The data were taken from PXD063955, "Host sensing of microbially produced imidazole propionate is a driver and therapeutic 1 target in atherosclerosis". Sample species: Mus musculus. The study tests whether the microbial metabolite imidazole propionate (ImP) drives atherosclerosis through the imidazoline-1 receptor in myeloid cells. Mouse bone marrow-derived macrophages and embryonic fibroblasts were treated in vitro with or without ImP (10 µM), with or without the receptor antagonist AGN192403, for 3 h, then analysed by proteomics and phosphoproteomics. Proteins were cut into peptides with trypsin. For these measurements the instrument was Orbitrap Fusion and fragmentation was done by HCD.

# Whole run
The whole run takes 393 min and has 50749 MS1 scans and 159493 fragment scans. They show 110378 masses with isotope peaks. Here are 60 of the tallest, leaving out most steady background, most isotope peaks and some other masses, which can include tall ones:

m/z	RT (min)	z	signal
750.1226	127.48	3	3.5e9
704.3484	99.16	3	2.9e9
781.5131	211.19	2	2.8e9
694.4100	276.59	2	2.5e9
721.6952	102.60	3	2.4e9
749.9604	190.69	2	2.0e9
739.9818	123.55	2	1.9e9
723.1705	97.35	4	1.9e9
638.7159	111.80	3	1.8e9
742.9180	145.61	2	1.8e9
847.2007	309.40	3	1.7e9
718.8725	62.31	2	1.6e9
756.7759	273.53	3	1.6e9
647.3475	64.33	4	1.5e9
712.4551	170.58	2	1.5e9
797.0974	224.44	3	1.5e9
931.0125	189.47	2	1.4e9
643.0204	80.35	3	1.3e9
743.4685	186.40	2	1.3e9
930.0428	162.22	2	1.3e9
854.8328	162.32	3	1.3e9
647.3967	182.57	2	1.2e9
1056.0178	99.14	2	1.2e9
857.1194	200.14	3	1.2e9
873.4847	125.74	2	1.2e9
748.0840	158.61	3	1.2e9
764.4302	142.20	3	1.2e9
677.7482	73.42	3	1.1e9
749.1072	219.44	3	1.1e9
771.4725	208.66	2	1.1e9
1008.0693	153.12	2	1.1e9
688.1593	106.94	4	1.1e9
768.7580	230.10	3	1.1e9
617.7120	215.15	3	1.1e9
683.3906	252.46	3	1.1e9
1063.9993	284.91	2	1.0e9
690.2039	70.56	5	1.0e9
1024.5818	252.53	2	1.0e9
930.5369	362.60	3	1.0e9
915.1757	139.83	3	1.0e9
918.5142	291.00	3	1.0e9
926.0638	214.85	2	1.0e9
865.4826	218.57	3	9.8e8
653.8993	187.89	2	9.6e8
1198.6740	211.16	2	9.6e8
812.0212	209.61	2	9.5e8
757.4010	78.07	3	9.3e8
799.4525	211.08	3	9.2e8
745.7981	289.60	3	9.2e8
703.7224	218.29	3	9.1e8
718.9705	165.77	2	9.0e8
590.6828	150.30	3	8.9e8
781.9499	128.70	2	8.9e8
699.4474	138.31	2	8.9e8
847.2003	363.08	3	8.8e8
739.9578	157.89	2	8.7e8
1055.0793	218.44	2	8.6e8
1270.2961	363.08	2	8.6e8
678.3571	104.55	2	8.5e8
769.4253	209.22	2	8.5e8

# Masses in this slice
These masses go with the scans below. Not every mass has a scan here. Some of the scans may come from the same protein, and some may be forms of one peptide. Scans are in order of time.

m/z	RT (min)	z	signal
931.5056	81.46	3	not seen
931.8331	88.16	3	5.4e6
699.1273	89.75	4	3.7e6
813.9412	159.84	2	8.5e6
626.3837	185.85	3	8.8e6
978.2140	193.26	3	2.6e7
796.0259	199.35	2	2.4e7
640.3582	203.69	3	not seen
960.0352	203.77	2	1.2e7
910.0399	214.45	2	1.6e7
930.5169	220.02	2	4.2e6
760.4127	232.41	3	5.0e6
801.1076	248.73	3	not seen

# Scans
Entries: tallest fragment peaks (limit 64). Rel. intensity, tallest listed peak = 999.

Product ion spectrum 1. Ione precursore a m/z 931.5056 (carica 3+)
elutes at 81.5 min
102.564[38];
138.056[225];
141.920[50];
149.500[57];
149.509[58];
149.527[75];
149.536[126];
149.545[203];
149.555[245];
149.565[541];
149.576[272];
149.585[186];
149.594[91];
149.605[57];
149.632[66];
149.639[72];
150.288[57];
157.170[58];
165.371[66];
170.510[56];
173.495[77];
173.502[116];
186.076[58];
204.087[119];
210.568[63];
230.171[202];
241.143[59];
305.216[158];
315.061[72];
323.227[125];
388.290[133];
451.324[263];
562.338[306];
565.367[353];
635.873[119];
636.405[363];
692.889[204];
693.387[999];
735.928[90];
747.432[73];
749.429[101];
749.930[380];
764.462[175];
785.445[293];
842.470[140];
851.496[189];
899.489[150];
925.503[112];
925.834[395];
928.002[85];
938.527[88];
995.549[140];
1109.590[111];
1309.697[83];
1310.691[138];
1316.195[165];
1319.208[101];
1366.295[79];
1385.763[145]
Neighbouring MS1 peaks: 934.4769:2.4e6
Fragment ions: 451.32 [y1 +K[+304.2071]] | 565.37 [y2 +N] | 636.41 [y3 +A] | 764.46 [y4 +Q] | 851.50 [y5 +S] | 938.53 [y6 +S] | 995.55 [y7 +G] | 1109.59 [y8 +N] | 562.34 [b4++] | 635.87 [b5++ +F] | 1385.76 [b6 +D] | 693.39 [b6++] | 749.93 [b7++ +I] | 785.45 [b8++ +A] | 842.47 [b9++ +N] | 899.49 [b10++ +N] | 928.00 [b11++ +G] | 747.43 [y4-NH3] | 925.50 [prec-H2O+++] | 925.83 [prec-NH3+++] | 305.22 [tag ion]
Potential peptides:
1. [+304.2071]-K[+304.2071]QEEFDIANNGSSQANK[+304.2071] 99%

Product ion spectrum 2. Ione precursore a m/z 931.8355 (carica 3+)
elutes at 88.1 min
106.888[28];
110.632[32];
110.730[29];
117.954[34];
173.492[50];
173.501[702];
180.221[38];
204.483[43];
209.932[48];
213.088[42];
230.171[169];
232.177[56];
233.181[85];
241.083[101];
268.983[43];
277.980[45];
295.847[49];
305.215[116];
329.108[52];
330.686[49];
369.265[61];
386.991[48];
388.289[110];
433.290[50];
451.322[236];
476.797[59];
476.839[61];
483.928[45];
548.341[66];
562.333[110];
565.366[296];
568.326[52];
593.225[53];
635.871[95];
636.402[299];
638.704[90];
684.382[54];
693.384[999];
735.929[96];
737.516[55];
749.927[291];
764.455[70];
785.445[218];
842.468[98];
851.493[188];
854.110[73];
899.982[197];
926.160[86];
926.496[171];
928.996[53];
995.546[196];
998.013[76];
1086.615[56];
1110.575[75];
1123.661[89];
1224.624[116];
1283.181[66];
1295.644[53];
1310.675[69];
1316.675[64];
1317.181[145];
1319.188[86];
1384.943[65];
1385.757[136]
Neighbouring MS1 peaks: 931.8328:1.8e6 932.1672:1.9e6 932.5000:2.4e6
Against scan 1, this peptide measures about 0.99 Da heavier. The peaks in common include scan 1's b8++, b9++, y1, y2, y3, y4, y5 and y7. Moved by the same mass, divided by the ion's charge: that scan's b10++ to 899.98, y8 to 1110.58.
Fragment ions: 451.32 [y1 +K[+304.2071]] | 565.37 [y2 +N] | 636.40 [y3 +A] | 764.46 [y4 +Q] | 851.49 [y5 +S] | 995.55 [y7 +GS] | 1110.58 [y8 +N[+0.9840]] | 1224.62 [y9 +N] | 1295.64 [y10 +A] | 737.52 [b1 +[+304.2071]-K[+304.2071]] | 369.27 [b1++] | 433.29 [b2++ +Q] | 1123.66 [b4 +EE] | 562.33 [b4++] | 635.87 [b5++ +F] | 1385.76 [b6 +D] | 693.38 [b6++] | 749.93 [b7++ +I] | 785.45 [b8++ +A] | 842.47 [b9++ +N] | 899.98 [b10++ +N[+0.9840]] | 548.34 [y2-NH3] | 684.38 [b6-H2O++] | 926.16 [prec-NH3+++] | 305.22 [tag ion] | 926.50 [prec-NH3+++ isotope]
Potential peptides:
1. [+304.2071]-K[+304.2071]QEEFDIANN[+0.9840]GSSQANK[+304.2071] 99%

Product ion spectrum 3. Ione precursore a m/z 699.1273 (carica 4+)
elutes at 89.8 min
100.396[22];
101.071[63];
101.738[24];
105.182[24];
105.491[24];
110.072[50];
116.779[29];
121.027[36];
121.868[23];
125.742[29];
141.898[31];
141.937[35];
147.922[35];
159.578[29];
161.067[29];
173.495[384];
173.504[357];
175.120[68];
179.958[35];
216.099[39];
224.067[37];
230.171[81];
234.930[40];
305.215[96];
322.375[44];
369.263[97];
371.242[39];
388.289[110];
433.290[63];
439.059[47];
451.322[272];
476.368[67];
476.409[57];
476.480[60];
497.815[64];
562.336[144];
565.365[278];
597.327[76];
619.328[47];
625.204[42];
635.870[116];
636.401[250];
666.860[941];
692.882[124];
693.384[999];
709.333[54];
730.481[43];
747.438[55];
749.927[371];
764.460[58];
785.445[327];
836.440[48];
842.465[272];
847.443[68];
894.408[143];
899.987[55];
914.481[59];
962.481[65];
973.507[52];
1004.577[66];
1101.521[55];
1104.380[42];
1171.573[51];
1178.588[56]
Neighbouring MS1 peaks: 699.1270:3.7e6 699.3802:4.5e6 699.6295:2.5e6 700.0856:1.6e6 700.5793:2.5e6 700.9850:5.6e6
The same neutral mass as scan 2, at another charge, but 2 min later. Shared peaks include scan 2's b7++, b8++, b9++, b10++, y1, y2, y3 and y4.
Fragment ions: 451.32 [y1 +K[+304.2071]] | 565.37 [y2 +N] | 636.40 [y3 +A] | 764.46 [y4 +Q] | 369.26 [b1++ +[+304.2071]-K[+304.2071]] | 433.29 [b2++ +Q] | 497.82 [b3++ +E] | 562.34 [b4++ +E] | 635.87 [b5++ +F] | 693.38 [b6++ +D] | 749.93 [b7++ +I] | 785.45 [b8++ +A] | 842.47 [b9++ +N] | 899.99 [b10++ +N[+0.9840]] | 747.44 [y4-NH3] | 216.10 [int SQ] | 101.07 [imm. Q] | 305.22 [tag ion]
Potential peptides:
1. [+304.2071]-K[+304.2071]QEEFDIANN[+0.9840]GSSQANK[+304.2071] 85%

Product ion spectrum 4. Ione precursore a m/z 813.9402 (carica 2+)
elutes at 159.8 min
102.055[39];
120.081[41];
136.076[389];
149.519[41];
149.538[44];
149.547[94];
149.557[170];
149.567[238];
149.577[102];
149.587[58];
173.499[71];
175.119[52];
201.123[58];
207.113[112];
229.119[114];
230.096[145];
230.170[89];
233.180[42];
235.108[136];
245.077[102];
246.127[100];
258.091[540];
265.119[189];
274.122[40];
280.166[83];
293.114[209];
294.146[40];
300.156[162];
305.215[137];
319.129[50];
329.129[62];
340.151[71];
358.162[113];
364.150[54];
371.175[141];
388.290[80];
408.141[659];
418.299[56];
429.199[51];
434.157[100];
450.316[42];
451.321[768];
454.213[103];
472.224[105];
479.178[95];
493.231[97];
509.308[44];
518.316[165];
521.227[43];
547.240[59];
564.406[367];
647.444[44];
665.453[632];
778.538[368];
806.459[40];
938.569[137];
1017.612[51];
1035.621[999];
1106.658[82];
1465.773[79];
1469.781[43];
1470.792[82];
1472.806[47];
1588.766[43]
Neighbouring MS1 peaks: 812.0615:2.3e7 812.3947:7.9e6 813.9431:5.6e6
Fragment ions: 451.32 [y1 +K[+304.2071]] | 564.41 [y2 +L] | 665.45 [y3 +T] | 778.54 [y4 +I] | 938.57 [y5 +C[+57.0215]] | 1035.62 [y6 +P] | 518.32 [y6++] | 1106.66 [y7 +A] | 293.11 [b2 +YE] | 408.14 [b3 +D] | 521.23 [b4 +L] | 647.44 [y3-H2O] | 1017.61 [y6-H2O] | 509.31 [y6-H2O++] | 265.12 [a2] | 493.23 [a4] | 201.12 [int DL-CO] | 229.12 [int DL] | 230.10 [int PC[+57.0215]-CO] | 245.08 [int ED] | 246.13 [int C[+57.0215]I-CO] | 258.09 [int PC[+57.0215]] | 274.12 [int C[+57.0215]I] | 300.16 [int DLA] | 329.13 [int APC[+57.0215]] | 340.15 [int EDL-H2O] | 358.16 [int EDL] | 371.18 [int PC[+57.0215]I] | 429.20 [int EDLA] | 472.22 [int PC[+57.0215]IT] | 102.06 [imm. E] | 136.08 [imm. Y] | 305.22 [tag ion]
Potential peptides:
1. YEDLAPC[+57.0215]ITLK[+304.2071] 99%

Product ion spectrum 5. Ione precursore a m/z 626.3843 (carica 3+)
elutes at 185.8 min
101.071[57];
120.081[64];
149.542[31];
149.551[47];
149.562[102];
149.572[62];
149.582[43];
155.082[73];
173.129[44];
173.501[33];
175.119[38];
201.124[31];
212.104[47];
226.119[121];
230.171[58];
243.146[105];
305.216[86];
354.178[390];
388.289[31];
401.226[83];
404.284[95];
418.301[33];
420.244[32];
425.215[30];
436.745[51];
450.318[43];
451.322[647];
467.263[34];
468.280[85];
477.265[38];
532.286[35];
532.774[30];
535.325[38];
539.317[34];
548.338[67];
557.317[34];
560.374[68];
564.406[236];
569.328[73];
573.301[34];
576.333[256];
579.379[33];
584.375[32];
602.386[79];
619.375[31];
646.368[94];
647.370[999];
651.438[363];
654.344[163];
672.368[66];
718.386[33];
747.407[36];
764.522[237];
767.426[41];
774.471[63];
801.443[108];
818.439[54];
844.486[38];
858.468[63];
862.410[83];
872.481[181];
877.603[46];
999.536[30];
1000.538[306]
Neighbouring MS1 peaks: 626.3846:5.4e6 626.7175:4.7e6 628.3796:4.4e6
Fragment ions: 451.32 [y1 +K[+304.2071]] | 564.41 [y2 +I] | 651.44 [y3 +S] | 764.52 [y4 +L] | 877.60 [y5 +I] | 420.24 [b1 +[+304.2071]-N[+0.9840]] | 477.27 [b2 +G] | 576.33 [b3 +V] | 647.37 [b4 +A] | 801.44 [b6 +PG] | 872.48 [b7 +A] | 1000.54 [b8 +Q] | 548.34 [a3] | 619.38 [a4] | 844.49 [a7] | 155.08 [int PG] | 173.13 [int LS-CO] | 201.12 [int LS] | 226.12 [int APG] | 354.18 [int PGAQ] | 467.26 [int PGAQI] | 101.07 [imm. Q] | 305.22 [tag ion]
Potential peptides:
1. [+304.2071]-N[+0.9840]GVAPGAQILSIK[+304.2071] 99%

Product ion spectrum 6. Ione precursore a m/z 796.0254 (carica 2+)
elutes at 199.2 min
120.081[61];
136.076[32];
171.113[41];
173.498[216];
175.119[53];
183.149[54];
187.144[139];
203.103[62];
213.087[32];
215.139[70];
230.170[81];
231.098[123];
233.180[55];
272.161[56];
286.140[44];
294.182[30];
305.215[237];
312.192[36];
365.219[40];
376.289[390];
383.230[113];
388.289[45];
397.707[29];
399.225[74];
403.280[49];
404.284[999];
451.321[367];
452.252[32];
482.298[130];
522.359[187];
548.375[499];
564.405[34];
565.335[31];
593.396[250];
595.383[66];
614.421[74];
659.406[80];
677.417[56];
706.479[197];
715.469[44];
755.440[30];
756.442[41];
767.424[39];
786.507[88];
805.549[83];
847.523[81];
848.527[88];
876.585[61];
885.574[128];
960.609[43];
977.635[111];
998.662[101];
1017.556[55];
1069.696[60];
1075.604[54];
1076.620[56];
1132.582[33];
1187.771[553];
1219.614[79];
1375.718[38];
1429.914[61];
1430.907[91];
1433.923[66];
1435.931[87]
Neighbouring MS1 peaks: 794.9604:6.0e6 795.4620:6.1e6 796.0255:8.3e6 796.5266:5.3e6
Fragment ions: 451.32 [y1 +K[+304.2071]] | 522.36 [y2 +A] | 593.40 [y3 +A] | 706.48 [y4 +I] | 805.55 [y5 +V] | 403.28 [y5++] | 876.59 [y6 +A] | 977.64 [y7 +T] | 1187.77 [y9 +PI] | 404.28 [b1 +[+304.2071]-V] | 614.42 [b3 +PI] | 715.47 [b4 +T] | 786.51 [b5 +A] | 885.57 [b6 +V] | 998.66 [b7 +I] | 1069.70 [b8 +A] | 960.61 [y7-NH3] | 376.29 [a1] | 171.11 [int AV] | 187.14 [int IT-CO] | 215.14 [int IT] | 272.16 [int TAV] | 294.18 [int PIT-H2O] | 312.19 [int PIT] | 383.23 [int PITA] | 482.30 [int PITAV] | 595.38 [int PITAVI] | 305.22 [tag ion]
Potential peptides:
1. [+304.2071]-VPITAVIAAK[+304.2071] 99%

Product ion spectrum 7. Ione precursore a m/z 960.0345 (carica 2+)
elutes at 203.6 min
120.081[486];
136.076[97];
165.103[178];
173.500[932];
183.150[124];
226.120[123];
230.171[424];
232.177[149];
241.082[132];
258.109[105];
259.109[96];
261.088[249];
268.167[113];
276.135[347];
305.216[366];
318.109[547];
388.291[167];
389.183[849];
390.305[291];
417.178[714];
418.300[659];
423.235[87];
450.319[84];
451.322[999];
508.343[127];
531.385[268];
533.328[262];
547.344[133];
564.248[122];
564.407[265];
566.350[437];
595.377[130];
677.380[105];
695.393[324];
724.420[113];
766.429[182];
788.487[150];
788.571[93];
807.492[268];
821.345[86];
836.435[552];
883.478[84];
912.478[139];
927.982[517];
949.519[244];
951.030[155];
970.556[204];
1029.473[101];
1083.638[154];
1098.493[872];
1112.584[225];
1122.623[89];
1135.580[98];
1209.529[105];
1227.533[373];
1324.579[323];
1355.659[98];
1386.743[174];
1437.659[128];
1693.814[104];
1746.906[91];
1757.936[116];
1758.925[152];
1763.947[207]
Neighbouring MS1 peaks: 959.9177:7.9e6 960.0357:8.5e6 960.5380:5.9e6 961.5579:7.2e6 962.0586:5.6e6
Fragment ions: 451.32 [y1 +K[+304.2071]] | 564.41 [y2 +L] | 807.49 [y4 +NE] | 970.56 [y5 +Y] | 1083.64 [y6 +I] | 1386.74 [y9 +STD] | 418.30 [b1 +[+304.2071]-L] | 533.33 [b2 +D] | 836.44 [b5 +STD] | 949.52 [b6 +I] | 1112.58 [b7 +Y] | 1355.66 [b9 +NE] | 390.31 [a1] | 951.03 [prec-H2O++] | 136.08 [imm. Y] | 305.22 [tag ion]
Potential peptides:
1. [+304.2071]-LDSTDIYNELK[+304.2071] 99%

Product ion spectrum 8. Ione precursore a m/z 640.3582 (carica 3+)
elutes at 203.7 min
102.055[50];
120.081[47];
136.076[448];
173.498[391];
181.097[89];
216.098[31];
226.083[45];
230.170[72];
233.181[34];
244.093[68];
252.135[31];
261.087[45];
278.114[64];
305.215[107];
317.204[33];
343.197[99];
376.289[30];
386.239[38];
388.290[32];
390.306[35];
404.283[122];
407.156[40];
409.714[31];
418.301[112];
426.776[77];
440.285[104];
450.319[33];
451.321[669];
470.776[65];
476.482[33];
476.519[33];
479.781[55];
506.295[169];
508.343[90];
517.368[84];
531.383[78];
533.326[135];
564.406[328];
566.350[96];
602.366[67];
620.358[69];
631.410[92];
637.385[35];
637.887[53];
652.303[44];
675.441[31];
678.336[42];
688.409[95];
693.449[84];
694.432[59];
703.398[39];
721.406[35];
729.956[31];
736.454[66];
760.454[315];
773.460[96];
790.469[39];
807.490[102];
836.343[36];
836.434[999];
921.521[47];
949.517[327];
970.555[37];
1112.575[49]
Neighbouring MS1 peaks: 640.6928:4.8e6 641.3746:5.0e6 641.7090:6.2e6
The same neutral mass as scan 7, at another charge and at about the same time. Recurring here: that scan's b2, b5, b6, b7, y1, y2, y4 and y5.
Fragment ions: 451.32 [y1 +K[+304.2071]] | 564.41 [y2 +L] | 693.45 [y3 +E] | 807.49 [y4 +N] | 970.56 [y5 +Y] | 418.30 [b1 +[+304.2071]-L] | 533.33 [b2 +D] | 620.36 [b3 +S] | 721.41 [b4 +T] | 836.43 [b5 +D] | 949.52 [b6 +I] | 1112.58 [b7 +Y] | 675.44 [y3-H2O] | 790.47 [y4-NH3] | 703.40 [b4-H2O] | 390.31 [a1] | 921.52 [a6] | 216.10 [int NE-CO] | 226.08 [int NE-H2O] | 244.09 [int NE] | 278.11 [int YN] | 407.16 [int YNE] | 102.06 [imm. E] | 136.08 [imm. Y] | 305.22 [tag ion]
Potential peptides:
1. [+304.2071]-LDSTDIYNELK[+304.2071] 99%

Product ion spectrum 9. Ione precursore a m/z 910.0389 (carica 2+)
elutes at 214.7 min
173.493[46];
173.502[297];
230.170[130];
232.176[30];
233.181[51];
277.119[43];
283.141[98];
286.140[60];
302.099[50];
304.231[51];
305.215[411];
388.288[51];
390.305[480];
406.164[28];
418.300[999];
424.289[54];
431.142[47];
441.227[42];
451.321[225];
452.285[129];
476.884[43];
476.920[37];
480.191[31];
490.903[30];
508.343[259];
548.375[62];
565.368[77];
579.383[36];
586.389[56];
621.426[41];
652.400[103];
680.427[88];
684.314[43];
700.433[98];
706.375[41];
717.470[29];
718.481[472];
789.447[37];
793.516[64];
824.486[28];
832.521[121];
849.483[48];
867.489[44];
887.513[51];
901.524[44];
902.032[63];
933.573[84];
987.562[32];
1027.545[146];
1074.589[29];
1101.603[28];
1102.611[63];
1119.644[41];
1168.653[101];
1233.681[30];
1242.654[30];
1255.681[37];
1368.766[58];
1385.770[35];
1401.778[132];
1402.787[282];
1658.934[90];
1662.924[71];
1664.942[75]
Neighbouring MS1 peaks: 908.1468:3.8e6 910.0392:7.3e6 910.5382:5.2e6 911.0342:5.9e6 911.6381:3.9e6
Fragment ions: 451.32 [y1 +K[+304.2071]] | 508.34 [y2 +G] | 621.43 [y3 +L] | 718.48 [y4 +P] | 832.52 [y5 +N] | 933.57 [y6 +T] | 1119.64 [y7 +W] | 1233.68 [y8 +N] | 1401.78 [y10 +PA] | 418.30 [b1 +[+304.2071]-I] | 586.39 [b3 +PA] | 700.43 [b4 +N] | 987.56 [b6 +WT] | 1101.60 [b7 +N] | 1368.77 [b10 +PLG] | 390.31 [a1] | 901.52 [prec-NH3++] | 283.14 [int PAN] | 684.31 [int PANWTN] | 305.22 [tag ion] | 902.03 [prec-NH3++ isotope]
Potential peptides:
1. [+304.2071]-IPANWTNPLGK[+304.2071] 99%

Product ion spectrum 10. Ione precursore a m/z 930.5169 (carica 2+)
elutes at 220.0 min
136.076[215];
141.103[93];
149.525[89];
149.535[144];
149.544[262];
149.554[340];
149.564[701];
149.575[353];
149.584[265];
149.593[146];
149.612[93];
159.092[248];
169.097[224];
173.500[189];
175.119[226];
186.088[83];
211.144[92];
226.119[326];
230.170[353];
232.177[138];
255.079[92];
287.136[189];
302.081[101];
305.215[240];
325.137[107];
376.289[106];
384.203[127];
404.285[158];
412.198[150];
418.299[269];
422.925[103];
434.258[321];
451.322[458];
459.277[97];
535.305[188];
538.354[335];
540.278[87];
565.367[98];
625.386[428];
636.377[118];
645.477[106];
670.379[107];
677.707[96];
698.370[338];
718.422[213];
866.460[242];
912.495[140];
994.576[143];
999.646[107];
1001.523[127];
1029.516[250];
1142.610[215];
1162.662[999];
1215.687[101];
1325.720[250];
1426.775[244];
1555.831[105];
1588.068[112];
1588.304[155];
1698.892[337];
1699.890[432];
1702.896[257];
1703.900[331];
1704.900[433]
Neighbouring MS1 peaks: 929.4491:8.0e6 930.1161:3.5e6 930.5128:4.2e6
Fragment ions: 175.12 [y1 +R] | 718.42 [y6] | 994.58 [y8 +YL] | 1162.66 [y10 +PA] | 1325.72 [y11 +Y] | 1426.78 [y12 +T] | 434.26 [b1 +[+304.2071]-E] | 535.31 [b2 +T] | 698.37 [b3 +Y] | 866.46 [b5 +PA] | 1029.52 [b6 +Y] | 1142.61 [b7 +L] | 670.38 [a3] | 1001.52 [a6] | 136.08 [imm. Y] | 305.22 [tag ion]
Potential peptides:
1. [+304.2071]-ETYPAYLPLYVAR 99%

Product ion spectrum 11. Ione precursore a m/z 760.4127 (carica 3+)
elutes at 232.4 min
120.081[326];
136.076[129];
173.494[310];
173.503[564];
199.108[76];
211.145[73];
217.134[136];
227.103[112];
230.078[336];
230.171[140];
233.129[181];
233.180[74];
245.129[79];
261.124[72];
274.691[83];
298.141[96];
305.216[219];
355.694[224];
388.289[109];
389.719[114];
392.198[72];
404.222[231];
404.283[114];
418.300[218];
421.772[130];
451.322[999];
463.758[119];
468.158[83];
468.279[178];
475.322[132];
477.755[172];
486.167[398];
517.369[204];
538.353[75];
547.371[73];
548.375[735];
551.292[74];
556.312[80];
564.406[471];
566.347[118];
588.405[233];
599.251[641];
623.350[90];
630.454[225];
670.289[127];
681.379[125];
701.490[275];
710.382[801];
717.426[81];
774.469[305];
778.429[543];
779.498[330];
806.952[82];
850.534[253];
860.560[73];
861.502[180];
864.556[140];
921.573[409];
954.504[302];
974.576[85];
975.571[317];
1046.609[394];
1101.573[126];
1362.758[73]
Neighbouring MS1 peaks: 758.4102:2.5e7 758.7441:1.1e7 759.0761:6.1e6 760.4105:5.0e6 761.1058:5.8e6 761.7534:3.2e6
Fragment ions: 451.32 [y1 +K[+304.2071]] | 566.35 [y2 +D] | 681.38 [y3 +D] | 778.43 [y4 +P] | 389.72 [y4++] | 468.28 [b1 +[+304.2071]-Y] | 710.38 [b3 +NQ] | 954.50 [b5 +PF] | 1101.57 [b6 +F] | 392.20 [int PFF] | 120.08 [imm. F] | 136.08 [imm. Y] | 305.22 [tag ion]
Potential peptides:
1. [+304.2071]-YNQPFFVTSLPDDK[+304.2071] 99%

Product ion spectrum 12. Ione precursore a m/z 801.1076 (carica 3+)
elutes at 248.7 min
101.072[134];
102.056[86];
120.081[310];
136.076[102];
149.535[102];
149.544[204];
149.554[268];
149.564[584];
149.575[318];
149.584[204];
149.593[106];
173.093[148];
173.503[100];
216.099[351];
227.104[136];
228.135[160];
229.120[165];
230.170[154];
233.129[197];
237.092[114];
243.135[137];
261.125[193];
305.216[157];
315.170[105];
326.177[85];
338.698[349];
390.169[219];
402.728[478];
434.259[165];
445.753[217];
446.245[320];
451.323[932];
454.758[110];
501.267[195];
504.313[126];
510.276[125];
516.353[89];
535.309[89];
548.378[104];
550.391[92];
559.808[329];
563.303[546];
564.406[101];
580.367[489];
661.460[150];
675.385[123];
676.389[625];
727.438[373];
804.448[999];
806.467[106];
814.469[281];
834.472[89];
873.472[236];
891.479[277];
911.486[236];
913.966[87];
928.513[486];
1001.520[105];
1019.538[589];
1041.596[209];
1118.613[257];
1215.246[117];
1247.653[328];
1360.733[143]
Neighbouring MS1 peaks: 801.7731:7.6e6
Fragment ions: 451.32 [y1 +K[+304.2071]] | 580.37 [y2 +E] | 727.44 [y3 +F] | 814.47 [y4 +S] | 928.51 [y5 +N] | 1041.60 [y6 +L] | 434.26 [b1 +[+304.2071]-E] | 563.30 [b2 +E] | 676.39 [b3 +L] | 804.45 [b4 +Q] | 891.48 [b5 +S] | 1019.54 [b6 +Q] | 1118.61 [b7 +V] | 1247.65 [b8 +E] | 1360.73 [b9 +L] | 911.49 [y5-NH3] | 873.47 [b5-H2O] | 1001.52 [b6-H2O] | 535.31 [a2] | 216.10 [int QS] | 228.14 [int QV] | 229.12 [int VE] | 243.14 [int EL] | 315.17 [int SQV] | 101.07 [imm. Q] | 102.06 [imm. E] | 120.08 [imm. F] | 305.22 [tag ion]
Potential peptides:
1. [+304.2071]-EELQSQVELLNSFEK[+304.2071] 99%

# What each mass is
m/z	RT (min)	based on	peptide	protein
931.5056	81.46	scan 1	[+304.2071]-K[+304.2071]QEEFDIANNGSSQANK[+304.2071]	Tpp2
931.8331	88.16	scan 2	[+304.2071]-K[+304.2071]QEEFDIANN[+0.9840]GSSQANK[+304.2071]	Tpp2
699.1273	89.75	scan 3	[+304.2071]-K[+304.2071]QEEFDIANN[+0.9840]GSSQANK[+304.2071]	Tpp2
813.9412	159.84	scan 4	YEDLAPC[+57.0215]ITLK[+304.2071]	Tpp2
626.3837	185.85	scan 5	[+304.2071]-N[+0.9840]GVAPGAQILSIK[+304.2071]	Tpp2
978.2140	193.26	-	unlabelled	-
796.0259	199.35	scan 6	[+304.2071]-VPITAVIAAK[+304.2071]	Tpp2
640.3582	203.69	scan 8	[+304.2071]-LDSTDIYNELK[+304.2071]	Tpp2
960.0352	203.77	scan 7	[+304.2071]-LDSTDIYNELK[+304.2071]	Tpp2
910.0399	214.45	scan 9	[+304.2071]-IPANWTNPLGK[+304.2071]	Tpp2
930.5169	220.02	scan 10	[+304.2071]-ETYPAYLPLYVAR	Tpp2
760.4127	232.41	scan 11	[+304.2071]-YNQPFFVTSLPDDK[+304.2071]	Tpp2
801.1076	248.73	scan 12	[+304.2071]-EELQSQVELLNSFEK[+304.2071]	Tpp2

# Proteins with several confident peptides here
- Scans 1, 2, 3, 4, 5, 6, 7, 8, 9, 10, 11 and 12: 9 peptides of Tripeptidyl-peptidase 2 (Tpp2, Q64514). These scans cover residues 99-109, 152-168, 172-186, 283-295, 629-638, 781-791, 945-958 and 1049-1072 of its 1262 residues.